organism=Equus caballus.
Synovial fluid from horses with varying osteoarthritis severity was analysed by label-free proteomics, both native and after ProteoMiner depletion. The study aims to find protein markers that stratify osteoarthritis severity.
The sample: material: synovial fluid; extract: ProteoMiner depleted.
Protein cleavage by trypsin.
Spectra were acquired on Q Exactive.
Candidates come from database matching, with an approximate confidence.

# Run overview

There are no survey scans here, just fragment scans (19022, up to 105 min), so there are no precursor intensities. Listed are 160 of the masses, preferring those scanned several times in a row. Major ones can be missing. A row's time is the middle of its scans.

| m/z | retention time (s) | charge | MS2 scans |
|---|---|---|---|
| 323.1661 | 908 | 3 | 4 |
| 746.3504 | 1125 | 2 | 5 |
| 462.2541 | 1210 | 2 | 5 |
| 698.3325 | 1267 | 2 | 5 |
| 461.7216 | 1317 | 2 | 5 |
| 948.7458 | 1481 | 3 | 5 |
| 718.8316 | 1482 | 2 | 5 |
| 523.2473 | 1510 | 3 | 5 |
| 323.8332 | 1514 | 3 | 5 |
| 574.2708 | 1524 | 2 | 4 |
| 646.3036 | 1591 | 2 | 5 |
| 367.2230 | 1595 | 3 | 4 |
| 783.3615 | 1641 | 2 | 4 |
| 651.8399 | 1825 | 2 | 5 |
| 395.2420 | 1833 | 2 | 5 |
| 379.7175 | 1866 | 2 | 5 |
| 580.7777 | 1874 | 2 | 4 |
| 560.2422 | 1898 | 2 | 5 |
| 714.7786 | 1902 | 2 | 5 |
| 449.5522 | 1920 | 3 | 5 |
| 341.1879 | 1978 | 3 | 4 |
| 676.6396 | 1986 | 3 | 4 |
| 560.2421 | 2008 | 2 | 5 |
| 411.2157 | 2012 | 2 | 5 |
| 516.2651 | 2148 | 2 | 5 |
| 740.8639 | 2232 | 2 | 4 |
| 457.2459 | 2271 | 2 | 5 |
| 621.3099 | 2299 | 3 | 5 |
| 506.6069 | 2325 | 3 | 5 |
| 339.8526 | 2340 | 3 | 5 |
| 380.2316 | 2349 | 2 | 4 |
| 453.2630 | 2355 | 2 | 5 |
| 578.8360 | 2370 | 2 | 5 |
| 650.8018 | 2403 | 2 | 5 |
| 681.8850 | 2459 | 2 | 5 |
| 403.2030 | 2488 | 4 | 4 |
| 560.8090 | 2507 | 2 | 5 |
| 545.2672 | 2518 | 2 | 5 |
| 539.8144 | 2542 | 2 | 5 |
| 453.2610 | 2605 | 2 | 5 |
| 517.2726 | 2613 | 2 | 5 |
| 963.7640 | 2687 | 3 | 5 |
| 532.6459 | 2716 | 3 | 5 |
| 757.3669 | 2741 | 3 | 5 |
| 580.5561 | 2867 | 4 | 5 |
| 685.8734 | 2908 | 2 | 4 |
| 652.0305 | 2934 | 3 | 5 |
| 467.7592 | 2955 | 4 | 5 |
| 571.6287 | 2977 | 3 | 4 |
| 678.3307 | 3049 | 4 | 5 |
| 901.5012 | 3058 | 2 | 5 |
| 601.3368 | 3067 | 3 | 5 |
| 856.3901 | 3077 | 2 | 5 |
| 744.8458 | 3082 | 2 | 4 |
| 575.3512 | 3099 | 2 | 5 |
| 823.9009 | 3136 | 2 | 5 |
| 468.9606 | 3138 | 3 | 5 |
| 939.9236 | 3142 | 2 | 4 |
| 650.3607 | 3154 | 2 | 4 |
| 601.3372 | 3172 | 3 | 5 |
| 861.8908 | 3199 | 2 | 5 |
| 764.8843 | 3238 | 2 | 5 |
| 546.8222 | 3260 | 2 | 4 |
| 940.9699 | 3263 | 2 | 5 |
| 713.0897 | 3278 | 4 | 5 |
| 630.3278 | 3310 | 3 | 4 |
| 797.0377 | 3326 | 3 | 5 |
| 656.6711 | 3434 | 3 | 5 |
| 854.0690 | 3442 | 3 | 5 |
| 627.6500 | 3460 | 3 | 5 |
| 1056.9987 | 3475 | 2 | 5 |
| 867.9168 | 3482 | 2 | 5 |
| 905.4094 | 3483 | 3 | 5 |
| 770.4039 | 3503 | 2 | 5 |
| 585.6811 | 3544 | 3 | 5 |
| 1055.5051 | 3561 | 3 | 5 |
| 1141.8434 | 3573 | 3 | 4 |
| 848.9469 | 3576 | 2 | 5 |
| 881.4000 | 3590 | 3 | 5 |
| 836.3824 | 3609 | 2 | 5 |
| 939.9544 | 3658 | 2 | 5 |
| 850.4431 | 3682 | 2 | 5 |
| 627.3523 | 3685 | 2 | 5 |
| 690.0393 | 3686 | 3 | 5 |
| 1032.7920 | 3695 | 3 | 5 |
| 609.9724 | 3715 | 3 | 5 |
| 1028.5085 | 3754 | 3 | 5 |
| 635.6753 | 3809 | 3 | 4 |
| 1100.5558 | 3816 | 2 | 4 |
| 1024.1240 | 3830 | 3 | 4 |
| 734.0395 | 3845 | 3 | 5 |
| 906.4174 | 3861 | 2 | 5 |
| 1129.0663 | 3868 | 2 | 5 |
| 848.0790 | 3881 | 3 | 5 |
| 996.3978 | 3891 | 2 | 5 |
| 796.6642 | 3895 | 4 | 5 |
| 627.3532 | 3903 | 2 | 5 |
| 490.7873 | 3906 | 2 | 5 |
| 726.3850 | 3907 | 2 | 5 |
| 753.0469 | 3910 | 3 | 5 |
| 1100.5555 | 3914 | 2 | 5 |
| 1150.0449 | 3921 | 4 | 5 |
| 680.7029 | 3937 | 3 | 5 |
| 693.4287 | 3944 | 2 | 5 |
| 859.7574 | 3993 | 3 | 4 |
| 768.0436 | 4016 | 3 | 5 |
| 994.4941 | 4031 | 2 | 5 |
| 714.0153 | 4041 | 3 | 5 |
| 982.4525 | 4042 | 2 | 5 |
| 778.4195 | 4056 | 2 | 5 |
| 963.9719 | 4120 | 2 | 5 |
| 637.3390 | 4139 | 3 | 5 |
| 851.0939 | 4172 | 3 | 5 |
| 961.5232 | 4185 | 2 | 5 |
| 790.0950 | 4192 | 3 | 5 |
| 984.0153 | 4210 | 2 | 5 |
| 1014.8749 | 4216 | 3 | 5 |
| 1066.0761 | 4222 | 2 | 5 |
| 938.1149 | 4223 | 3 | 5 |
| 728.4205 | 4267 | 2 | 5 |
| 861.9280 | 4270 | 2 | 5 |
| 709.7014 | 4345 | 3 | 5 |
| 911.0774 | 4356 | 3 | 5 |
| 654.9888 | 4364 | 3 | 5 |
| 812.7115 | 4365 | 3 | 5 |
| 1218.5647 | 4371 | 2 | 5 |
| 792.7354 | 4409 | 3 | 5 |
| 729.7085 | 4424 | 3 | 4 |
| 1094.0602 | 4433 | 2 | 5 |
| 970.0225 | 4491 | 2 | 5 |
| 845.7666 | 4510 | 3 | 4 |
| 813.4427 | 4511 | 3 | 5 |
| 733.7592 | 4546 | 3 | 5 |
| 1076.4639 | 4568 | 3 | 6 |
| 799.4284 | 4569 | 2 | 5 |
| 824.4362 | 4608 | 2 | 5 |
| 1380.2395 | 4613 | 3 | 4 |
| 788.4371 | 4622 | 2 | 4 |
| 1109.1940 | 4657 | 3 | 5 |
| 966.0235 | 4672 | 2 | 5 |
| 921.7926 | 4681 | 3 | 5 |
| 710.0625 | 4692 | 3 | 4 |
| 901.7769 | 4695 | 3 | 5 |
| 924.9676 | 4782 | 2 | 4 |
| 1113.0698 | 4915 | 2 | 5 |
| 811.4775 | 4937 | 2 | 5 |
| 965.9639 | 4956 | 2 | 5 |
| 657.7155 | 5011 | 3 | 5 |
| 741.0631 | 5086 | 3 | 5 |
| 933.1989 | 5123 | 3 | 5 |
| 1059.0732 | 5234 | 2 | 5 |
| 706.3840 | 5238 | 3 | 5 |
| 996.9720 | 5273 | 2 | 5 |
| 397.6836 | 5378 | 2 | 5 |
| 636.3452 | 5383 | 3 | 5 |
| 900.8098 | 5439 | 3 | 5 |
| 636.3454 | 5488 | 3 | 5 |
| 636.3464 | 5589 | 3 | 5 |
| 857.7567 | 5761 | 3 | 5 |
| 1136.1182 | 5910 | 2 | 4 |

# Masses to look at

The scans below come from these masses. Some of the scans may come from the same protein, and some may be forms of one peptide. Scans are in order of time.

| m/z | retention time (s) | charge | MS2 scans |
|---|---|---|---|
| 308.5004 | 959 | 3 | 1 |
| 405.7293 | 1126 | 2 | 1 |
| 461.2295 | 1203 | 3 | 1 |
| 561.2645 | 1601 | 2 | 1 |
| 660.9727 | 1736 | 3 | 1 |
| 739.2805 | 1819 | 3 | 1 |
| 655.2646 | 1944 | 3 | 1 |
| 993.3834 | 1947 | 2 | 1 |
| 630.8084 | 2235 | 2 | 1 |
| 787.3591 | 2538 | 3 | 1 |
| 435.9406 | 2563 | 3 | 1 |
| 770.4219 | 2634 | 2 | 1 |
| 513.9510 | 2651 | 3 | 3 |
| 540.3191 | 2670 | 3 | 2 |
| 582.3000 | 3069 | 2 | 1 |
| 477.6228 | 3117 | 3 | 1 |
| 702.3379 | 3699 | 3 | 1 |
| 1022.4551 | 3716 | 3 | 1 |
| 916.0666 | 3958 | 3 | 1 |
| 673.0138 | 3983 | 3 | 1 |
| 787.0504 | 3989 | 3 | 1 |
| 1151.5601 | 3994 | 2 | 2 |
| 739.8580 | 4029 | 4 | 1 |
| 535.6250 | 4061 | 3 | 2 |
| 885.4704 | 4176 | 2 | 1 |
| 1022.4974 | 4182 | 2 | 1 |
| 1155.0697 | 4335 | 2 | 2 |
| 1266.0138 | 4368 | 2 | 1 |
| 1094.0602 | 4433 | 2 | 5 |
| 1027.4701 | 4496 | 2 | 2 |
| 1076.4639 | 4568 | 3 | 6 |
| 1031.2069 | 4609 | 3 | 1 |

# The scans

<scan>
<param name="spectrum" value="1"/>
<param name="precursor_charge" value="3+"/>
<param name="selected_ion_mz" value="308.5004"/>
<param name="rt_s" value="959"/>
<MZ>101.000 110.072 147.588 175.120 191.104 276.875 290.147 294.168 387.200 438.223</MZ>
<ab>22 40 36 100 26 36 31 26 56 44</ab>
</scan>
Candidate: RHSGVPDR
Certainty: 99%
Source protein: a variant or close relative of Immmunoglobulin lambda light chain variable region (IGL, A0A0A1E532)
Fragment ions: y1 (175.120), y2 (290.147), y3 (387.200), b2 (294.168), b2^2+ (147.588), b3^2+ (191.104), b4 (438.223), imm. H (110.072)

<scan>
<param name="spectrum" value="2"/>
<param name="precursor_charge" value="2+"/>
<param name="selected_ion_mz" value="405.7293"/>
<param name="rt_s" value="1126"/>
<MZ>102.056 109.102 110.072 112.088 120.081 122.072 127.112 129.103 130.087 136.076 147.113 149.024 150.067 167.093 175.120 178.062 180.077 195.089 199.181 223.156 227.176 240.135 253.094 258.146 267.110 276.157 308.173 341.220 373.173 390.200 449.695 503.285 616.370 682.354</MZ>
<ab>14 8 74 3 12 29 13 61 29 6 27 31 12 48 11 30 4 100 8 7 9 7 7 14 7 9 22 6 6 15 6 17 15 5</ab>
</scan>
Candidate: GHILNEK
Certainty: 99%
Source protein: ADAM like decysin 1 (ADAMDEC1, A0A3Q2HGK3)
Fragment ions: y1 (147.113), y2 (276.157), y3 (390.200), y4 (503.285), y5 (616.370), b2 (195.089), b3 (308.173), y1-18 (129.103), y1-17 (130.087), y2-18 (258.146), y3-17 (373.173), a2 (167.093), int(IL-28) (199.181), int(IL) (227.176), int(ILN) (341.220), imm. E (102.056), imm. H (110.072)

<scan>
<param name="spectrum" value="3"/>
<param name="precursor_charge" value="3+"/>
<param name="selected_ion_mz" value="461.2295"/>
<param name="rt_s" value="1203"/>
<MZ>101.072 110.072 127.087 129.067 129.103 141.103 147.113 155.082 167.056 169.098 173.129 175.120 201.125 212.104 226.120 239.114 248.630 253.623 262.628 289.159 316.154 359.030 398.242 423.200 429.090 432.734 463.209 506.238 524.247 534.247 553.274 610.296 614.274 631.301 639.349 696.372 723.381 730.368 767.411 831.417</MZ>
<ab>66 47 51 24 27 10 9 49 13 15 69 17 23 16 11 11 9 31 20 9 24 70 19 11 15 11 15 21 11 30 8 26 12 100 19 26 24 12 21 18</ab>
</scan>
Candidate: GAPSTHTVPAC(+57.02)QR
Certainty: 99%
Source protein: Complement component C7 (C7, A0A9L0TLN0)
Fragment ions: y1 (175.120), y3 (463.209), y4 (534.247), y5 (631.301), y5^2+ (316.154), y6 (730.368), y7 (831.417), b2 (129.067), b3 (226.120), y5-17 (614.274), a2 (101.072), int(PSTH) (423.200), int(PSTHT) (524.247), imm. H (110.072)

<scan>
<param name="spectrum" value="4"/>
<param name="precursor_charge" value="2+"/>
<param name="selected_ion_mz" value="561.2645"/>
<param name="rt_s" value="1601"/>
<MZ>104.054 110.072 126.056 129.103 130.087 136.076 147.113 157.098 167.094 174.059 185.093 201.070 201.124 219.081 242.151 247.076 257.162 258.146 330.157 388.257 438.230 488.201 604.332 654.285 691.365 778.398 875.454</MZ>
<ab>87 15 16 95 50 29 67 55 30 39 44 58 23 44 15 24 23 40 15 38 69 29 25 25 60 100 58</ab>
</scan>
Candidate: MDPSSSELQK
Certainty: 99%
Source protein: Fatty acid synthase (FASN, F7DDN1)
Fragment ions: y1 (147.113), y3 (388.257), y5 (604.332), y6 (691.365), y7 (778.398), y8 (875.454), y8^2+ (438.230), b2 (247.076), y1-18 (129.103), y1-17 (130.087), y2-18 (257.162), y2-17 (258.146), a2 (219.081), int(PS-28) (157.098), int(PS) (185.093), int(LQ) (242.151), int(PSSSE) (488.201), imm. M (104.054)

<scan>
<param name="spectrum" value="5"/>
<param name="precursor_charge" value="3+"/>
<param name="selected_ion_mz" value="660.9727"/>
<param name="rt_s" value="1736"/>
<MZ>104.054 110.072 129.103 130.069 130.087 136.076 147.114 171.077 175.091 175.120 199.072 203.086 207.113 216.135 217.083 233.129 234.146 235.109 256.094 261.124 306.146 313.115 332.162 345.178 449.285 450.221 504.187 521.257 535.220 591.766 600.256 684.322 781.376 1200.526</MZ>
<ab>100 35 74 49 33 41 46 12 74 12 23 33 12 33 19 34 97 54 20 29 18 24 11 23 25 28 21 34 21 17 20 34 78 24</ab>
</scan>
Candidate: MATQHRDC(+57.02)SLPYASESK
Certainty: 90%
Source protein: Fibulin-1 (FBLN1, A0A3Q2GXX5)
Fragment ions: y1 (147.114), y2 (234.146), y4 (450.221), y5 (521.257), y6 (684.322), y7 (781.376), b2 (203.086), b10 (1200.526), y1-18 (129.103), y1-17 (130.087), y2-18 (216.135), y3-18 (345.178), b9-18^2+ (535.220), b10-18^2+ (591.766), a2 (175.091), int(SE-18) (199.072), int(YA-28) (207.113), int(SE) (217.083), int(PY-28) (233.129), int(YA) (235.109), int(PY) (261.124), int(PYA) (332.162), imm. M (104.054), imm. H (110.072), imm. Y (136.076)

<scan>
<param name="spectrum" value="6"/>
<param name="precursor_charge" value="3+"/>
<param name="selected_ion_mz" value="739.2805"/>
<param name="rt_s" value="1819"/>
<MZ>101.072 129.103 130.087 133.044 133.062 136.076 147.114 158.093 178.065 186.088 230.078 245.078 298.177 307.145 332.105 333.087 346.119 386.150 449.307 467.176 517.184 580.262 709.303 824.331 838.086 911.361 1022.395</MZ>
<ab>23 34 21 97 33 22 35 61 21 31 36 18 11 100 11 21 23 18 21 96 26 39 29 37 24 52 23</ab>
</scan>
Candidate: NAC(+57.02)NGVNDC(+57.02)GDQSDELC(+57.02)C(+57.02)K
Certainty: 99%
Source protein: Complement factor I (CFI, A0A9L0RE17)
Fragment ions: y1 (147.114), y2 (307.145), y3 (467.176), y4 (580.262), y5 (709.303), y6 (824.331), y7 (911.361), b2 (186.088), b3 (346.119), b5 (517.184), y1-18 (129.103), y1-17 (130.087), y8-17 (1022.395), a2 (158.093), int(ND) (230.078), int(DE) (245.078), int(C(+57.02)NG) (332.105), int(DC(+57.02)G) (333.087), imm. Q (101.072), imm. C(cam) (133.044)

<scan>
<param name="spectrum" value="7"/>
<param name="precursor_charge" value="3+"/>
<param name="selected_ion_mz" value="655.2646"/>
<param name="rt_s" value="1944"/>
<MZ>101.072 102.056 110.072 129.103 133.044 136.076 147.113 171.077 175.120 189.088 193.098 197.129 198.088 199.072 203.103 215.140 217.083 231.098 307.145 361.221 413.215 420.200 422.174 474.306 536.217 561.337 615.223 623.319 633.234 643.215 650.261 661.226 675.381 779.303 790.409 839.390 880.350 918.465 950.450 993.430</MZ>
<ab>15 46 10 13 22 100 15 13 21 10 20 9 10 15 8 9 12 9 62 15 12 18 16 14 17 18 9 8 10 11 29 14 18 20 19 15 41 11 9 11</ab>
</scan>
Candidate: ESSC(+57.02)GTGYELTENNDC(+57.02)K
Certainty: 99%
Source protein: Fibulin-1 (FBLN1, A0A3Q2GXX5)
Fragment ions: y1 (147.113), y2 (307.145), y3 (422.174), y4 (536.217), y5 (650.261), y6 (779.303), y7 (880.350), y8 (993.430), b2 (217.083), y1-18 (129.103), y5-17 (633.234), b2-18 (199.072), b7-18 (661.226), a1 (102.056), a2 (189.088), int(LT-18) (197.129), int(TE-28) (203.103), int(LT) (215.140), int(TE) (231.098), imm. C(cam) (133.044), imm. Y (136.076)

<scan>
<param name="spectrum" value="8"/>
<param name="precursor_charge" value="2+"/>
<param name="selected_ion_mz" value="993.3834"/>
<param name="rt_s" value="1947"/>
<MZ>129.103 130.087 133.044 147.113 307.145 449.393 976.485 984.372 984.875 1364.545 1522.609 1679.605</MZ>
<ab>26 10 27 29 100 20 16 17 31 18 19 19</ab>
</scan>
Candidate: ESSC(+57.02)GTGYELTENNDC(+57.02)K with a sodium ion in place of a proton (+21.982 Da) (unlocalised)
Certainty: 40%
Alternative assignments: something else [60%]
Source protein: Fibulin-1 (FBLN1, A0A3Q2GXX5), if the peptide is right
Fragment ions: y1 (147.113), y2 (307.145), y11 (1364.545), y13 (1522.609), b15 (1679.605), y1-18 (129.103), y1-17 (130.087), p-18^2+ (984.372), p-17^2+ (984.875), imm. C(cam) (133.044)

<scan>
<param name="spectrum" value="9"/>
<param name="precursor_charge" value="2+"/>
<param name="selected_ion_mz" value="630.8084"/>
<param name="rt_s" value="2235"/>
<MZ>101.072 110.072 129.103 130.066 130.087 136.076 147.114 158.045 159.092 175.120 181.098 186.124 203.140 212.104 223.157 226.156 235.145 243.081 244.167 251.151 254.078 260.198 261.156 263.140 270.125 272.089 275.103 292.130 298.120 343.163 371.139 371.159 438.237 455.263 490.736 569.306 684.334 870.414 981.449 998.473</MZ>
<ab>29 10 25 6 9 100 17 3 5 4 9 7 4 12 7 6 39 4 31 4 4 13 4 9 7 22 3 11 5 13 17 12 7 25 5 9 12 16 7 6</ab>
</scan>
Candidate: VYQWDNPNPK
Certainty: 99%
Source protein: Fatty acid synthase (FASN, F7DDN1)
Fragment ions: y1 (147.114), y2 (244.167), y4 (455.263), y5 (569.306), y6 (684.334), y7 (870.414), y8 (998.473), b2 (263.140), y1-18 (129.103), y1-17 (130.087), y2-18 (226.156), y4-17 (438.237), y8-17 (981.449), y8-18^2+ (490.736), a2 (235.145), int(NP) (212.104), int(YQ) (292.130), imm. Q (101.072), imm. Y (136.076), imm. W (159.092)

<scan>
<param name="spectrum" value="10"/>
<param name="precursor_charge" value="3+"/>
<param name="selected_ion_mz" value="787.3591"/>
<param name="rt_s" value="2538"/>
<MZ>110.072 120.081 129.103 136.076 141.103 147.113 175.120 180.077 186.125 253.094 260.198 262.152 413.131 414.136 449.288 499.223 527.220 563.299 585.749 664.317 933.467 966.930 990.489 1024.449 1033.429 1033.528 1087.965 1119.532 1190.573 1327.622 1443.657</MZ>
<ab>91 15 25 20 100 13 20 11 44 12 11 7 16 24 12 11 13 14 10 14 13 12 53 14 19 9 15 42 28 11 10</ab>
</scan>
Candidate: (+57.02)-KEDSC(+57.02)QLDHAEGPC(+57.02)LGMISR
Certainty: 35%
Alternative assignments: something else [65%]
Source protein: Protein AMBP (AMBP, A0A5F5PEG5), if the peptide is right
Fragment ions: y1 (175.120), y2 (262.152), y5 (563.299), y8 (933.467), y9 (990.489), y10 (1119.532), y11 (1190.573), y12 (1327.622), y12^2+ (664.317), y19^2+ (1087.965), b1 (186.125), b8 (1033.429), b9^2+ (585.749), int(DH) (253.094), imm. H (110.072)

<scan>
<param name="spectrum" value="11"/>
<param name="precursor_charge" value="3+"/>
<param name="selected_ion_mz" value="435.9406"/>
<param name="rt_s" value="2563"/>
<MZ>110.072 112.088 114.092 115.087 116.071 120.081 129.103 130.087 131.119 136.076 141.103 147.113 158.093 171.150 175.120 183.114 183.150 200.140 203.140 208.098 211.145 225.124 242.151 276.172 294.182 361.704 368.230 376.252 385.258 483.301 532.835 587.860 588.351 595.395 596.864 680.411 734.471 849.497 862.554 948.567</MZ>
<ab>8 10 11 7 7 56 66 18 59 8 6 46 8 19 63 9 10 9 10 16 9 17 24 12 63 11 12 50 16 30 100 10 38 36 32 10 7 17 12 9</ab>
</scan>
Candidate: LQVVDRPLPIR
Certainty: 99%
Source protein: Fatty acid synthase (FASN, F7DDN1)
Fragment ions: y1 (175.120), y3 (385.258), y5 (595.395), y6^2+ (376.252), y8^2+ (483.301), y9^2+ (532.835), y10^2+ (596.864), b2 (242.151), y1-17 (158.093), y3-17 (368.230), y6-17 (734.471), y7-17 (849.497), y8-17 (948.567), y10-18^2+ (587.860), y10-17^2+ (588.351), b2-17 (225.124), int(PL-28) (183.150), int(PL) (211.145), imm. R-17 (112.088)

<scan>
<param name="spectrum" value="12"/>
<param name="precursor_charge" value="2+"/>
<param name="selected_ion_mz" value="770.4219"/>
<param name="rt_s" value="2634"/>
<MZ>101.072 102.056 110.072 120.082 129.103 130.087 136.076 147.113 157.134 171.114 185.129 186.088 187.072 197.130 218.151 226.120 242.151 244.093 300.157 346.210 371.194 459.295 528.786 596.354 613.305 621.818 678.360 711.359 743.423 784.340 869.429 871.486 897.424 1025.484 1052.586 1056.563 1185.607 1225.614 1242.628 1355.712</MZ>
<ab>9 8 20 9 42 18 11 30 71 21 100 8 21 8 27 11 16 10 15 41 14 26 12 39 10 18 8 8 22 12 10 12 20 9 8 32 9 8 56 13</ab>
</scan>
Candidate: IAIGEGQQFHLGAAK
Certainty: 99%
Source protein: Fibrinogen gamma chain (FGG, F6W2Y1)
Fragment ions: y1 (147.113), y2 (218.151), y4 (346.210), y5 (459.295), y6 (596.354), y7 (743.423), y8 (871.486), y10 (1056.563), y10^2+ (528.786), y11 (1185.607), y12 (1242.628), y12^2+ (621.818), y13 (1355.712), y13^2+ (678.360), b2 (185.129), y1-18 (129.103), y1-17 (130.087), y12-17^2+ (613.305), a2 (157.134), int(IG) (171.114), int(GQ) (186.088), int(GE) (187.072), int(AIG) (242.151), int(GEG) (244.093), int(IGE) (300.157), int(AIGE) (371.194), imm. Q (101.072), imm. E (102.056), imm. H (110.072), imm. F (120.082)

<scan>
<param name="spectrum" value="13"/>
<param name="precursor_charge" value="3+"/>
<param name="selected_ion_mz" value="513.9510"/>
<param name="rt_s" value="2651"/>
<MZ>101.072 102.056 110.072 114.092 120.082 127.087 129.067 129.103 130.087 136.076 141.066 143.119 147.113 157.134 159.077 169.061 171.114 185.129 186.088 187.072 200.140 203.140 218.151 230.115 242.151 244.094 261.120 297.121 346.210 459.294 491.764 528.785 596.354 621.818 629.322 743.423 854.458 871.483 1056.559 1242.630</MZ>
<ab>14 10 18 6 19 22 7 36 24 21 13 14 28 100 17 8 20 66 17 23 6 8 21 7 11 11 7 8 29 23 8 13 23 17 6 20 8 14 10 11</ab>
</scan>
The same neutral mass as scan 12, in a different charge state and at about the same time. Recurring here: scan 12's y5, y6, y7, y8, y10, y10^2+, y12 and y12^2+.
Candidate: IAIGEGQQFHLGAAK
Certainty: 99%
Source protein: Fibrinogen gamma chain (FGG, F6W2Y1)
Fragment ions: y1 (147.113), y2 (218.151), y4 (346.210), y5 (459.294), y6 (596.354), y7 (743.423), y8 (871.483), y10 (1056.559), y10^2+ (528.785), y12 (1242.630), y12^2+ (621.818), b2 (185.129), y1-18 (129.103), y1-17 (130.087), y2-18 (200.140), y8-17 (854.458), y9-17^2+ (491.764), a2 (157.134), int(GA) (129.067), int(IG-28) (143.119), int(GE-28) (159.077), int(GE-18) (169.061), int(IG) (171.114), int(GQ) (186.088), int(GE) (187.072), int(AIG) (242.151), int(GEG) (244.094), imm. Q (101.072), imm. E (102.056), imm. H (110.072), imm. F (120.082)

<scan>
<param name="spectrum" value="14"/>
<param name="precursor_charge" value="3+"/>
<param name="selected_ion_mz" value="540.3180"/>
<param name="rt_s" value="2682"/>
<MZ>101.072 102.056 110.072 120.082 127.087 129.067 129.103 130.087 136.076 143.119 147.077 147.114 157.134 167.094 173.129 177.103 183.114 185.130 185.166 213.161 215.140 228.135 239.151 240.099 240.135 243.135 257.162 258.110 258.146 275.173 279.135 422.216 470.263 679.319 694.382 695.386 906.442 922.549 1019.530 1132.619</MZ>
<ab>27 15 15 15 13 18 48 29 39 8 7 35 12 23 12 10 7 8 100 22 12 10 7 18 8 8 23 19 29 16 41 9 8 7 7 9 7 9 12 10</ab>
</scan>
Candidate: VIEQVQH(+57.02)INLLQK
Certainty: 35%
Alternative assignments: something else [65%]
Source protein: Fibrinogen alpha chain (FGA, A0A3Q2HTG2), if the peptide is right
Fragment ions: y1 (147.114), y2 (275.173), y7 (922.549), b2 (213.161), b4 (470.263), y1-18 (129.103), y1-17 (130.087), y2-18 (257.162), y2-17 (258.146), y11-17^2+ (695.386), a2 (185.166), int(VQH(+57.02)) (422.216), imm. Q (101.072), imm. E (102.056), imm. H (110.072)

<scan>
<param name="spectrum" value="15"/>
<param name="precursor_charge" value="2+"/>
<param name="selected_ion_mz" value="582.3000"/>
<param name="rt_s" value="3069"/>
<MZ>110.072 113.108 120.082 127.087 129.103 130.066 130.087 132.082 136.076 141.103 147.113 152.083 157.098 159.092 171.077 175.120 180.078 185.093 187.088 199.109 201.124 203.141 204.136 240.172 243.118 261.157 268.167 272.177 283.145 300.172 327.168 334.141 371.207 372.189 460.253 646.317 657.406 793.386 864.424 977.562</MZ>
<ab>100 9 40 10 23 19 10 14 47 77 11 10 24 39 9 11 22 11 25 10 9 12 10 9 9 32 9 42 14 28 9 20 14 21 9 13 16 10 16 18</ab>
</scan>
Candidate: none found

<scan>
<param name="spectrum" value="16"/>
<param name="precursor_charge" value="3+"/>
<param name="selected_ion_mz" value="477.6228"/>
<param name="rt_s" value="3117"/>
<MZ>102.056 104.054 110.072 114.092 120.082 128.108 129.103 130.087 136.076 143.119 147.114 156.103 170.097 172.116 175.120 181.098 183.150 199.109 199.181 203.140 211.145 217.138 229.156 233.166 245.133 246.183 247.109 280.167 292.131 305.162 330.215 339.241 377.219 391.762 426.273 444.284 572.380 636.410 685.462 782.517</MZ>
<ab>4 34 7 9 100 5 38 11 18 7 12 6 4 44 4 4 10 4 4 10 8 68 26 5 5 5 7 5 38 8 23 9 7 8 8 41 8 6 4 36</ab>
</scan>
Candidate: MISGFIPLKPTVK
Certainty: 99%
Source protein: Alpha-2-macroglobulin (A2M, F6QAD8)
Fragment ions: y1 (147.114), y2 (246.183), y4 (444.284), y5 (572.380), y6 (685.462), y7 (782.517), y7^2+ (391.762), b2 (245.133), y1-18 (129.103), y1-17 (130.087), y2-17 (229.156), y4-18 (426.273), a2 (217.138), int(PT-18) (181.098), int(IP-28) (183.150), int(PT) (199.109), int(IP) (211.145), int(SGF) (292.131), int(PLK) (339.241), int(PLKPTV) (636.410), imm. M (104.054), imm. F (120.082)

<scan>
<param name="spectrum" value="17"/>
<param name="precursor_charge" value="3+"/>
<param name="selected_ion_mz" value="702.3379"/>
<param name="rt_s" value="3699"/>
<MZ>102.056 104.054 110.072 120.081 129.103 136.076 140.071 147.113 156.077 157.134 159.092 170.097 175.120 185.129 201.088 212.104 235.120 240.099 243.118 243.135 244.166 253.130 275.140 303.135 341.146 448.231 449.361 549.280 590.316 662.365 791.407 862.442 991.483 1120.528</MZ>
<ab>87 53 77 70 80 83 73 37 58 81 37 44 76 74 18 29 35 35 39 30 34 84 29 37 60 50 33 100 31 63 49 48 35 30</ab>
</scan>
Candidate: AIIESPGGEMEEAELTSWR
Certainty: 99%
Source protein: C4a anaphylatoxin (LOC100059239, A0A9L0R7H5)
Fragment ions: y1 (175.120), y3 (448.231), y4 (549.280), y4^2+ (275.140), y5 (662.365), y6 (791.407), y7 (862.442), y8 (991.483), y9 (1120.528), b2 (185.129), a2 (157.134), int(EA) (201.088), int(PGG) (212.104), int(IE) (243.135), int(PGGE) (341.146), imm. E (102.056), imm. M (104.054), imm. W (159.092)

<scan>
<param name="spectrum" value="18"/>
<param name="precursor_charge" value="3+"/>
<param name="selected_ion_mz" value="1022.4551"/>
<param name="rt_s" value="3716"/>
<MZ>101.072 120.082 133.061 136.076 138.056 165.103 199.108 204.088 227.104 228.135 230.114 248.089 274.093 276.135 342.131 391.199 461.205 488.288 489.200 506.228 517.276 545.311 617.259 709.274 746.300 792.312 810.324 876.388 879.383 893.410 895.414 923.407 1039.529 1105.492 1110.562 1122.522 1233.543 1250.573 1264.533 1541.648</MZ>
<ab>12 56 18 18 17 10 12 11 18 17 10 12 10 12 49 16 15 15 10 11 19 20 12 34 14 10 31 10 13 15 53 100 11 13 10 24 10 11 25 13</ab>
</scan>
Candidate: YRC(+57.02)NDTIPEDFQEFQTQNFDRLDN
Certainty: 90%
Source protein: Thrombospondin-4 (THBS4, F7E0P3)
Fragment ions: y1 (133.061), y2 (248.089), y4 (517.276), y7 (893.410), y9 (1122.522), y10 (1250.573), b5 (709.274), b6 (810.324), b7 (923.407), b10 (1264.533), y7-17 (876.388), y9-17 (1105.492), y10-17 (1233.543), b6-18 (792.312), a7 (895.414), int(PE-28) (199.108), int(PE) (227.104), int(QT) (230.114), int(FQ) (276.135), int(PED) (342.131), int(PEDF) (489.200), int(EFQT) (506.228), int(PEDFQ) (617.259), int(PEDFQE) (746.300), imm. Q (101.072), imm. F (120.082), imm. Y (136.076)

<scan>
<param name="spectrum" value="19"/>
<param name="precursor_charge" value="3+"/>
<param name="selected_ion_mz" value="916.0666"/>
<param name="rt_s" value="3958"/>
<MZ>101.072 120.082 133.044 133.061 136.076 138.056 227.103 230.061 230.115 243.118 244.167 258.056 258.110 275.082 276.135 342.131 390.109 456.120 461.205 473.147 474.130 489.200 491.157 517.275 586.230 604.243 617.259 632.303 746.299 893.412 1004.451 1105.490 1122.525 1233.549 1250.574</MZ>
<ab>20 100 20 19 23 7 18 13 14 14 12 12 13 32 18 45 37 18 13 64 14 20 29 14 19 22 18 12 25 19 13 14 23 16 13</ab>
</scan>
Compared with scan 18, this peptide measures about 319.17 Da lighter. The peaks in common include scan 18's y1, y4, y7, y9 and y10. Moved by the same mass: scan 18's b5 to 390.109 (b3 here), b6 to 491.157 (b4 here), b7 to 604.243 (b5 here).
Candidate: C(+57.02)NDTIPEDFQEFQTQNFDRLDN
Certainty: 90%
Source protein: Thrombospondin-4 (THBS4, F7E0P3)
Fragment ions: y1 (133.061), y4 (517.275), y5 (632.303), y7 (893.412), y9 (1122.525), y10 (1250.574), b2 (275.082), b3 (390.109), b4 (491.157), b5 (604.243), y8-17 (1004.451), y9-17 (1105.490), y10-17 (1233.549), b2-17 (258.056), b4-18 (473.147), b4-17 (474.130), b5-18 (586.230), a1 (133.044), int(PE) (227.103), int(QT) (230.115), int(QE) (258.110), int(FQ) (276.135), int(PED) (342.131), int(PEDF) (489.200), int(PEDFQ) (617.259), int(PEDFQE) (746.299), imm. Q (101.072), imm. F (120.082)

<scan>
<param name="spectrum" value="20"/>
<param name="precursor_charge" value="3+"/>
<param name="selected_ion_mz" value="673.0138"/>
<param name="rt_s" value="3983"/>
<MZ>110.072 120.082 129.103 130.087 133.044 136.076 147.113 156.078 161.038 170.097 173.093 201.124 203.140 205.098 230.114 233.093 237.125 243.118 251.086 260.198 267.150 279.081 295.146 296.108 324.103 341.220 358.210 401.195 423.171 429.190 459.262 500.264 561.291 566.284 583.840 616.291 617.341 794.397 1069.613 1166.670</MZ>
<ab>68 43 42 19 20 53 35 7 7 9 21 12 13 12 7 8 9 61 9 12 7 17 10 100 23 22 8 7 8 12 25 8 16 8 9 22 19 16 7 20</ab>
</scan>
Candidate: C(+57.02)YVSGFHPPEIEIDLLK
Certainty: 90%
Source protein: Beta-2-microglobulin (B2M, P30441)
Fragment ions: y1 (147.113), y2 (260.198), y9 (1069.613), y10 (1166.670), y10^2+ (583.840), b2 (324.103), b3 (423.171), y1-18 (129.103), y1-17 (130.087), a1 (133.044), a2 (296.108), int(GF) (205.098), int(SGFH) (429.190), int(PPEIE) (566.284), imm. H (110.072), imm. F (120.082), imm. Y (136.076)

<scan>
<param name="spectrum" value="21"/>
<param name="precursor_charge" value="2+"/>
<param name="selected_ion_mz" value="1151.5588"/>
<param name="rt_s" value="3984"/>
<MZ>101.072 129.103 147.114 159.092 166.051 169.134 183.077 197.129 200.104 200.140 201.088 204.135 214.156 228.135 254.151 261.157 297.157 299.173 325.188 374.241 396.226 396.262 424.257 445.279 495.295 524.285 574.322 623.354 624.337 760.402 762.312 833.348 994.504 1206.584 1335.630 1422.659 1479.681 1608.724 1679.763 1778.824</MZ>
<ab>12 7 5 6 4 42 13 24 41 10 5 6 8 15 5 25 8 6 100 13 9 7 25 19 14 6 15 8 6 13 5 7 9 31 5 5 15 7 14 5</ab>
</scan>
Candidate: AQPVQVAEGSEPDSFWEALGGK
Certainty: 99%
Source protein: Gelsolin (GSN, Q28372)
Fragment ions: y1 (147.114), y2 (204.135), y3 (261.157), y4 (374.241), y5 (445.279), y6 (574.322), y7 (760.402), y9 (994.504), y11 (1206.584), y12 (1335.630), y13 (1422.659), y14 (1479.681), y15 (1608.724), y16 (1679.763), y17 (1778.824), b2 (200.104), b3 (297.157), b4 (396.226), b5 (524.285), b6 (623.354), y1-18 (129.103), b2-17 (183.077), int(PV-28) (169.134), int(PV) (197.129), int(VQ-28) (200.140), int(AE) (201.088), int(VQ) (228.135), int(QVA) (299.173), int(QPV) (325.188), int(PVQV) (424.257), int(PVQVA) (495.295), int(PVQVAE) (624.337), int(PDSFWE) (762.312), imm. Q (101.072), imm. W (159.092)

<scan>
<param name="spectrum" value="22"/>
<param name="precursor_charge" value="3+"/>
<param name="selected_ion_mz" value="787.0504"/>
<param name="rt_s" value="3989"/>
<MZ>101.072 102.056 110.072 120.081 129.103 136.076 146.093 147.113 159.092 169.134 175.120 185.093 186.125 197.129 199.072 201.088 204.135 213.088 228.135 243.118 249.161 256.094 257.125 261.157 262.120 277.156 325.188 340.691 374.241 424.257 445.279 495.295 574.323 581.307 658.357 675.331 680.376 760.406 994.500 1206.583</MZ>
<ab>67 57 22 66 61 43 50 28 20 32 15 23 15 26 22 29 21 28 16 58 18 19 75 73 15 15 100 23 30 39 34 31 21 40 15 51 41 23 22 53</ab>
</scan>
Relative to scan 21, the neutral mass is about 57.03 Da heavier. Recurring here: scan 21's y2, y3, y4, y5, y6, y7, y9 and y11. Shifted by that mass: that scan's b2 to 257.125, b5 to 581.307, b6 to 680.376.
Candidate: (+57.02)-AQPVQVAEGSEPDSFWEALGGK
Certainty: 70%
Alternative assignments: something else [30%]
Source protein: Gelsolin (GSN, Q28372), if the peptide is right
Fragment ions: y1 (147.113), y2 (204.135), y3 (261.157), y4 (374.241), y5 (445.279), y6 (574.323), y7 (760.406), y9 (994.500), y11 (1206.583), b2 (257.125), b5 (581.307), b6 (680.376), y1-18 (129.103), y2-18 (186.125), a1 (101.072), int(PV-28) (169.134), int(PD-28) (185.093), int(PV) (197.129), int(AE) (201.088), int(PD) (213.088), int(VQ) (228.135), int(QPV) (325.188), int(PVQV) (424.257), int(PVQVA) (495.295), imm. E (102.056), imm. F (120.081), imm. W (159.092)

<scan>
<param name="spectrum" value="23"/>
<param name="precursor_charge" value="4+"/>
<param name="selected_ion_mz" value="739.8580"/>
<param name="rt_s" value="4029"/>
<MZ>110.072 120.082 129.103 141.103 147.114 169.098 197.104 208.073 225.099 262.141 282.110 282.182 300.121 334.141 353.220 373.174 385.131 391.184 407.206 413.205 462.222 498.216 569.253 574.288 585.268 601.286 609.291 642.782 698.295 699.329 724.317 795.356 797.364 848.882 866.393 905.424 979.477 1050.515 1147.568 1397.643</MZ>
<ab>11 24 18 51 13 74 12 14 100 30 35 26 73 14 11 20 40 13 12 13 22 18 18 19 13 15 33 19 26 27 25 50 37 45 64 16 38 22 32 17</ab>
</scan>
Candidate: SHC(+57.02)IAEVKEDDLPSDLPALAADFAEDK
Certainty: 99%
Source protein: Albumin (ALB, P35747)
Fragment ions: y1 (147.114), y2 (262.141), y3 (391.184), y4 (462.222), y5 (609.291), y6 (724.317), y7 (795.356), y8 (866.393), y9 (979.477), y10 (1050.515), y11 (1147.568), y11^2+ (574.288), b2 (225.099), b3 (385.131), b4 (498.216), b5 (569.253), b6 (698.295), b7 (797.364), b10^2+ (585.268), b11^2+ (642.782), b12 (1397.643), b12^2+ (699.329), b15^2+ (848.882), b16^2+ (905.424), y1-18 (129.103), y3-18 (373.174), a2 (197.104), int(PA-28) (141.103), int(PA) (169.098), int(PSD-18) (282.110), int(LPA) (282.182), int(PSD) (300.121), int(ADF) (334.141), int(PALA) (353.220), int(DLPS) (413.205), imm. H (110.072), imm. F (120.082)

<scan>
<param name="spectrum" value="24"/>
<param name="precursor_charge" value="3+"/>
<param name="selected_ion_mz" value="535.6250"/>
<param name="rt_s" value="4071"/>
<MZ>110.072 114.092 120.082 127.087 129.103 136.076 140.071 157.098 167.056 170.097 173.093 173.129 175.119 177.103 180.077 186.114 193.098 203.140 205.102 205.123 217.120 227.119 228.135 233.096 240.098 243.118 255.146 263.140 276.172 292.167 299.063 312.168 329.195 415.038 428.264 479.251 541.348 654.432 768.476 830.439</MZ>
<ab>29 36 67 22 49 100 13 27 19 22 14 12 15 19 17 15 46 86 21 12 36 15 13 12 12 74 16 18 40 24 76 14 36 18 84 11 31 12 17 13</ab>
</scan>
Candidate: TMEQFSINLIVGPR
Certainty: 99%
Source protein: Inter-alpha-trypsin inhibitor heavy chain H1 (ITIH1, A0A9L0S1S1)
Fragment ions: y1 (175.119), y3 (329.195), y4 (428.264), y5 (541.348), y6 (654.432), y7 (768.476), b2 (233.096), y2-17 (255.146), y3-17 (312.168), a2 (205.102), imm. F (120.082)

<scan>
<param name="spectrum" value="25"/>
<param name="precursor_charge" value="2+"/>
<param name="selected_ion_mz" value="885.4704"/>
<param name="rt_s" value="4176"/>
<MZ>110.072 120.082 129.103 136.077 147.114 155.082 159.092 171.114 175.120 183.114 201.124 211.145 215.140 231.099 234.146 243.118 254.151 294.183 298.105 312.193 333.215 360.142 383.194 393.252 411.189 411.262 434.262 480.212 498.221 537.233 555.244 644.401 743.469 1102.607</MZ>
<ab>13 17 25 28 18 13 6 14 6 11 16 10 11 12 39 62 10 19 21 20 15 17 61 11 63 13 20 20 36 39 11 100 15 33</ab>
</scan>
Candidate: (-17.03)-QADLSGITEEVPLTVSK
Certainty: 99%
Source protein: Serpin family A member 1 (SERPINA1, A0A5F5PRE7)
Fragment ions: y1 (147.114), y2 (234.146), y3 (333.215), y4 (434.262), y6 (644.401), y7 (743.469), y10 (1102.607), b3 (298.105), b4 (411.189), b5 (498.221), b6 (555.244), y1-18 (129.103), b5-18 (480.212), b6-18 (537.233), a2 (155.082), a4 (383.194), int(GI) (171.114), int(LS-18) (183.114), int(LS) (201.124), int(PL) (211.145), int(IT) (215.140), int(TE) (231.099), int(PLT-18) (294.183), int(PLT) (312.193), int(TEE) (360.142), int(VPLT) (411.262)

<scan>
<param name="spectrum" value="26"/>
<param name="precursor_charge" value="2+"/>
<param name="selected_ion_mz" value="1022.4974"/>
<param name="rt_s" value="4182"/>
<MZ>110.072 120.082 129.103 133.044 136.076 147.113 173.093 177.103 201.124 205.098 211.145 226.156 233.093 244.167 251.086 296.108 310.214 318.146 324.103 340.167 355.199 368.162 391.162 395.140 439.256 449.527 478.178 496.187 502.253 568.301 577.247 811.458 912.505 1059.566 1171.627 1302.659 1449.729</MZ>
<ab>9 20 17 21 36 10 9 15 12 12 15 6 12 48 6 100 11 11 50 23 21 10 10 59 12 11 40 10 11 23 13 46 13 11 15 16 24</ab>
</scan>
Candidate: C(+57.02)YATVFDQFTPLVEEPK
Certainty: 99%
Source protein: a variant or close relative of Albumin (ALB, P35747)
Fragment ions: y1 (147.113), y2 (244.167), y4 (502.253), y7 (811.458), y8 (912.505), y9 (1059.566), y11 (1302.659), y12 (1449.729), b2 (324.103), b3 (395.140), b4 (496.187), y1-18 (129.103), y2-18 (226.156), y3-18 (355.199), b4-18 (478.178), b5-18 (577.247), a1 (133.044), a2 (296.108), int(AT) (173.093), int(TV) (201.124), int(PL) (211.145), int(PLV) (310.214), int(FDQ) (391.162), int(PLVE) (439.256), int(PLVEE) (568.301), imm. F (120.082), imm. Y (136.076)

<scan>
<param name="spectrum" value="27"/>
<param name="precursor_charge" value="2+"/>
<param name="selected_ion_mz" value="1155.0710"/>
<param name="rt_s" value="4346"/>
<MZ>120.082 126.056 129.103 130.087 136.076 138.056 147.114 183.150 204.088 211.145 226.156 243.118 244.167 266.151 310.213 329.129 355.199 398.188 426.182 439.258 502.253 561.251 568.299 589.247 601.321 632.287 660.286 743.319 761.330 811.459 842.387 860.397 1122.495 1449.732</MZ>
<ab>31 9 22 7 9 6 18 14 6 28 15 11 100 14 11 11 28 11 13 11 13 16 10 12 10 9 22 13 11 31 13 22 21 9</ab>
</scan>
Relative to scan 26, the neutral mass is about 265.15 Da heavier. The peaks in common include that scan's y1, y2, y4, y7 and y12. Shifted by that mass: scan 26's b2 to 589.247 (b5 here), b3 to 660.286 (b6 here), b4 to 761.330 (b7 here).
Candidate: PPAC(+57.02)YATVFDQFTPLVEEPK
Certainty: 99%
Source protein: a variant or close relative of Albumin (ALB, P35747)
Fragment ions: y1 (147.114), y2 (244.167), y4 (502.253), y5 (601.321), y7 (811.459), y12 (1449.732), b3 (266.151), b4 (426.182), b5 (589.247), b6 (660.286), b7 (761.330), b8 (860.397), b10 (1122.495), y1-18 (129.103), y1-17 (130.087), y2-18 (226.156), y3-18 (355.199), b7-18 (743.319), b8-18 (842.387), a4 (398.188), a5 (561.251), a6 (632.287), int(PL-28) (183.150), int(PL) (211.145), int(PLV) (310.213), int(PAC(+57.02)) (329.129), int(PLVE) (439.258), int(PLVEE) (568.299), imm. F (120.082), imm. Y (136.076)

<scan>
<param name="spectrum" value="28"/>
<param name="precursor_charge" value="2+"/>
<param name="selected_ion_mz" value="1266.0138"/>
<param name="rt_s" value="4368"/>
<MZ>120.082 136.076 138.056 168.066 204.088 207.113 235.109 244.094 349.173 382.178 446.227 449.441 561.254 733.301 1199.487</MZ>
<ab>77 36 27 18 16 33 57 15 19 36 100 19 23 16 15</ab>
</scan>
Candidate: AYFMGGEAGDAFDGFDFGDDPSDK
Certainty: 90%
Source protein: Fibrinogen gamma chain (FGG, F6W2Y1)
Fragment ions: y3 (349.173), y4 (446.227), y5 (561.254), y7 (733.301), y11 (1199.487), b2 (235.109), b3 (382.178), a2 (207.113), int(GGE) (244.094), imm. F (120.082), imm. Y (136.076)

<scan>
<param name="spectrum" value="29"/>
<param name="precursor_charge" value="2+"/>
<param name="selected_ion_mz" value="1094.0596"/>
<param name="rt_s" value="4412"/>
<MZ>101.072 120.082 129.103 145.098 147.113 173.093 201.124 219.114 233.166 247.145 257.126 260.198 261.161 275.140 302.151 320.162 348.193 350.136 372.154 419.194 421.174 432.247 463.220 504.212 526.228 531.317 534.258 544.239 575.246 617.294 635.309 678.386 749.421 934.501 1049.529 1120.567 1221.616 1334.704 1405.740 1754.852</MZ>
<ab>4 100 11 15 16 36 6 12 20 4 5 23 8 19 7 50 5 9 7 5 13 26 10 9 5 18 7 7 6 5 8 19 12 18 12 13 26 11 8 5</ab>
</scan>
Candidate: TAFISDFAITADGQAFVGDIK
Certainty: 99%
Source protein: Inter-alpha-trypsin inhibitor heavy chain H1 (ITIH1, A0A9L0S1S1)
Fragment ions: y1 (147.113), y2 (260.198), y4 (432.247), y5 (531.317), y6 (678.386), y7 (749.421), y9 (934.501), y10 (1049.529), y11 (1120.567), y12 (1221.616), y13 (1334.704), y14 (1405.740), y17 (1754.852), b2 (173.093), b3 (320.162), b6 (635.309), y1-18 (129.103), b3-18 (302.151), b6-18 (617.294), a2 (145.098), int(IS) (201.124), int(AF) (219.114), int(FI-28) (233.166), int(FV) (247.145), int(GQA) (257.126), int(FI) (261.161), int(FIS) (348.193), int(SDF) (350.136), int(ADGQ) (372.154), int(FVGD) (419.194), int(SDFA) (421.174), int(FISD) (463.220), imm. Q (101.072), imm. F (120.082)

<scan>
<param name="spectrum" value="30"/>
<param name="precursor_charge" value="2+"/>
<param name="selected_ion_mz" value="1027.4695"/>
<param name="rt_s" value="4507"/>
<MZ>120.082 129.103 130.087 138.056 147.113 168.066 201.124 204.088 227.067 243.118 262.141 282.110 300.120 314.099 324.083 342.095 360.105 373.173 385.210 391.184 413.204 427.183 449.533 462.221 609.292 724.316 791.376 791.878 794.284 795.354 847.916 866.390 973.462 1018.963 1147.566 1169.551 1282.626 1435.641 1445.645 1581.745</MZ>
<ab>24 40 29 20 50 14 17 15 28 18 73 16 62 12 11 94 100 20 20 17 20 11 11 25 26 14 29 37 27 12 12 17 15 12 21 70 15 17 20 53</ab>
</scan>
Relative to scan 23, this peptide measures about 902.48 Da lighter. Shared peaks include scan 23's y2, y3, y4, y5, y6, y7, y8 and y11.
Candidate: EDDLPSDLPALAADFAEDK + a sodium ion in place of a proton (+21.982 Da) (site open)
Certainty: 90%
Source protein: Albumin (ALB, P35747)
Fragment ions: y1 (147.113), y2 (262.141), y3 (391.184), y4 (462.221), y5 (609.292), y6 (724.316), y7 (795.354), y8 (866.390), y11 (1147.566), y15 (1581.745), y15^2+ (791.376), y16^2+ (847.916), b3 (360.105), b7 (794.284), b14 (1445.645), y1-18 (129.103), y1-17 (130.087), y3-18 (373.173), b2-18 (227.067), b3-18 (342.095), p-17^2+ (1018.963), int(DLPS) (413.204), imm. F (120.082), y15^2+ iso1 (791.878)

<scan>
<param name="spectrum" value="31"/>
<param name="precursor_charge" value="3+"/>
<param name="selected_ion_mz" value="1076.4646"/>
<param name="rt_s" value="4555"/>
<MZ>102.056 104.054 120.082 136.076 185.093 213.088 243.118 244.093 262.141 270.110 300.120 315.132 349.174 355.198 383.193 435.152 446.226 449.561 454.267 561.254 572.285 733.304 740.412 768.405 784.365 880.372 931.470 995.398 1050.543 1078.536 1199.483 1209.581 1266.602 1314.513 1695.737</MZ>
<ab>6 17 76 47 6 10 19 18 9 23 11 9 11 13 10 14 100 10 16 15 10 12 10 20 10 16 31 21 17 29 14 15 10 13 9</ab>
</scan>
Against scan 28, this peptide measures about 696.36 Da heavier. Recurring here: that scan's y3, y4, y5, y7 and y11. Moved by the same mass: that scan's b2 to 931.470 (b7 here), b3 to 1078.536 (b8 here).
Candidate: YRLTYAYFMGGEAGDAFDGFDFGDDPSDK
Certainty: 99%
Source protein: Fibrinogen gamma chain (FGG, F6W2Y1)
Fragment ions: y2 (262.141), y3 (349.174), y4 (446.226), y5 (561.254), y7 (733.304), y8 (880.372), y9 (995.398), y11 (1199.483), y12 (1314.513), b6 (768.405), b7 (931.470), b8 (1078.536), b9 (1209.581), b10 (1266.602), a6 (740.412), a8 (1050.543), int(PS) (185.093), int(DP) (213.088), int(GGE) (244.093), int(DPS) (300.120), int(GGEA) (315.132), int(DGFD) (435.152), imm. E (102.056), imm. M (104.054), imm. F (120.082), imm. Y (136.076)

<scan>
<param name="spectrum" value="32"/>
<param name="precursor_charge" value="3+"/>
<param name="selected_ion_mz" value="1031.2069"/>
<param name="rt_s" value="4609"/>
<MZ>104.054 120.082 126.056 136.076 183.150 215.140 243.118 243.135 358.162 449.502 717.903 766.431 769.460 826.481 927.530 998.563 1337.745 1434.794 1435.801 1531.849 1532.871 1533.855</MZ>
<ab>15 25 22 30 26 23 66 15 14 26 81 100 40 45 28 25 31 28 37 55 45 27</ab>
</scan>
Candidate: ELTLEDLEVTGTMQPPPLEATGPPLSSLR
Certainty: 90%
Source protein: Monocyte differentiation antigen CD14 (CD14, Q9TTT3)
Fragment ions: y7 (769.460), y8 (826.481), y9 (927.530), y10 (998.563), y13 (1337.745), y14 (1434.794), y14^2+ (717.903), y15 (1531.849), y15^2+ (766.431), b2 (243.135), a2 (215.140), int(LED) (358.162), imm. M (104.054), y14 iso1 (1435.801)

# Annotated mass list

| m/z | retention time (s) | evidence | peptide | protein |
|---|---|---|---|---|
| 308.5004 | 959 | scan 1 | RHSGVPDR | a variant or close relative of IGL |
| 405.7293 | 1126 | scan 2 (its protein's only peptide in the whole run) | GHILNEK | ADAMDEC1 (rests on one peptide) |
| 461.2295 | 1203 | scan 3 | GAPSTHTVPAC(+57.02)QR | Complement component C7 (A0A9L0TLN0) |
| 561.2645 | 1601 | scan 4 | MDPSSSELQK | FASN |
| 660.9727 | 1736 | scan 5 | MATQHRDC(+57.02)SLPYASESK | FBLN1 |
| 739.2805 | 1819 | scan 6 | NAC(+57.02)NGVNDC(+57.02)GDQSDELC(+57.02)C(+57.02)K | CFI |
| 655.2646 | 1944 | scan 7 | ESSC(+57.02)GTGYELTENNDC(+57.02)K | FBLN1 |
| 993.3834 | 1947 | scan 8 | ESSC(+57.02)GTGYELTENNDC(+57.02)K, carrying a sodium ion in place of a proton (+21.982 Da) at an undetermined site (only a guess) | FBLN1, if the peptide is right |
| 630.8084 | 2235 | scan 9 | VYQWDNPNPK | FASN |
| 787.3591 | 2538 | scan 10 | (+57.02)-KEDSC(+57.02)QLDHAEGPC(+57.02)LGMISR (only a guess) | AMBP, if the peptide is right |
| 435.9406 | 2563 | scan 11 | LQVVDRPLPIR | FASN |
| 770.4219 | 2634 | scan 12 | IAIGEGQQFHLGAAK | FGG |
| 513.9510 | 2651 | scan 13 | IAIGEGQQFHLGAAK | FGG |
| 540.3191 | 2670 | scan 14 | VIEQVQH(+57.02)INLLQK (only a guess) | FGA, if the peptide is right |
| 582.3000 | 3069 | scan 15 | unknown | - |
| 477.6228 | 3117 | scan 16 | MISGFIPLKPTVK | A2M |
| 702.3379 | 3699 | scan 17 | AIIESPGGEMEEAELTSWR | C4a anaphylatoxin (A0A9L0R7H5) |
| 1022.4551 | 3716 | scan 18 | YRC(+57.02)NDTIPEDFQEFQTQNFDRLDN | THBS4 |
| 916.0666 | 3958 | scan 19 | C(+57.02)NDTIPEDFQEFQTQNFDRLDN | THBS4 |
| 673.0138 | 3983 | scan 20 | C(+57.02)YVSGFHPPEIEIDLLK | B2M |
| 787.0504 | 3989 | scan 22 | (+57.02)-AQPVQVAEGSEPDSFWEALGGK (uncertain) | GSN, if the peptide is right |
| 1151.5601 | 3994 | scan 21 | AQPVQVAEGSEPDSFWEALGGK | GSN |
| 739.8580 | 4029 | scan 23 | SHC(+57.02)IAEVKEDDLPSDLPALAADFAEDK | ALB |
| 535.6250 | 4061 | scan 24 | TMEQFSINLIVGPR | ITIH1 |
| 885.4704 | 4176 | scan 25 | (-17.03)-QADLSGITEEVPLTVSK | SERPINA1 |
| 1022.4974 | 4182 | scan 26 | C(+57.02)YATVFDQFTPLVEEPK | a variant or close relative of ALB |
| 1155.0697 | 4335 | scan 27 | PPAC(+57.02)YATVFDQFTPLVEEPK | a variant or close relative of ALB |
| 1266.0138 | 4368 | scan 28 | AYFMGGEAGDAFDGFDFGDDPSDK | FGG |
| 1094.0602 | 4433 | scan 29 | TAFISDFAITADGQAFVGDIK | ITIH1 |
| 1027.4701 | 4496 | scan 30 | EDDLPSDLPALAADFAEDK, carrying a sodium ion in place of a proton (+21.982 Da) at an undetermined site | ALB |
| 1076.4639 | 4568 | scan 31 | YRLTYAYFMGGEAGDAFDGFDFGDDPSDK | FGG |
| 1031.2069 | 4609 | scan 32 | ELTLEDLEVTGTMQPPPLEATGPPLSSLR | CD14 |

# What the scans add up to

- Scans 4, 9 and 11: 3 peptides of Fatty acid synthase (FASN, F7DDN1). These scans cover residues 452-462, 1036-1045 and 1568-1577 of its 2594 residues.
- Scans 5 and 7: 2 peptides of Fibulin-1 (FBLN1, A0A3Q2GXX5). These scans cover residues 42-58 and 247-263 of its 705 residues. Scan 8 may belong here too.
- Scans 12, 13, 28 and 31: 3 peptides of Fibrinogen gamma chain (FGG, F6W2Y1). These scans cover residues 307-335 and 425-439 of its 444 residues.
- Scans 18 and 19: 2 peptides of Thrombospondin-4 (THBS4, F7E0P3). These scans cover residues 938-961 of its 961 residues.
- Scans 23, 26, 27 and 30: 4 peptides of Albumin (ALB, P35747) or of its close relatives.
- Scans 24 and 29: 2 peptides of Inter-alpha-trypsin inhibitor heavy chain H1 (ITIH1, A0A9L0S1S1). These scans cover residues 93-113 and 141-154 of its 908 residues.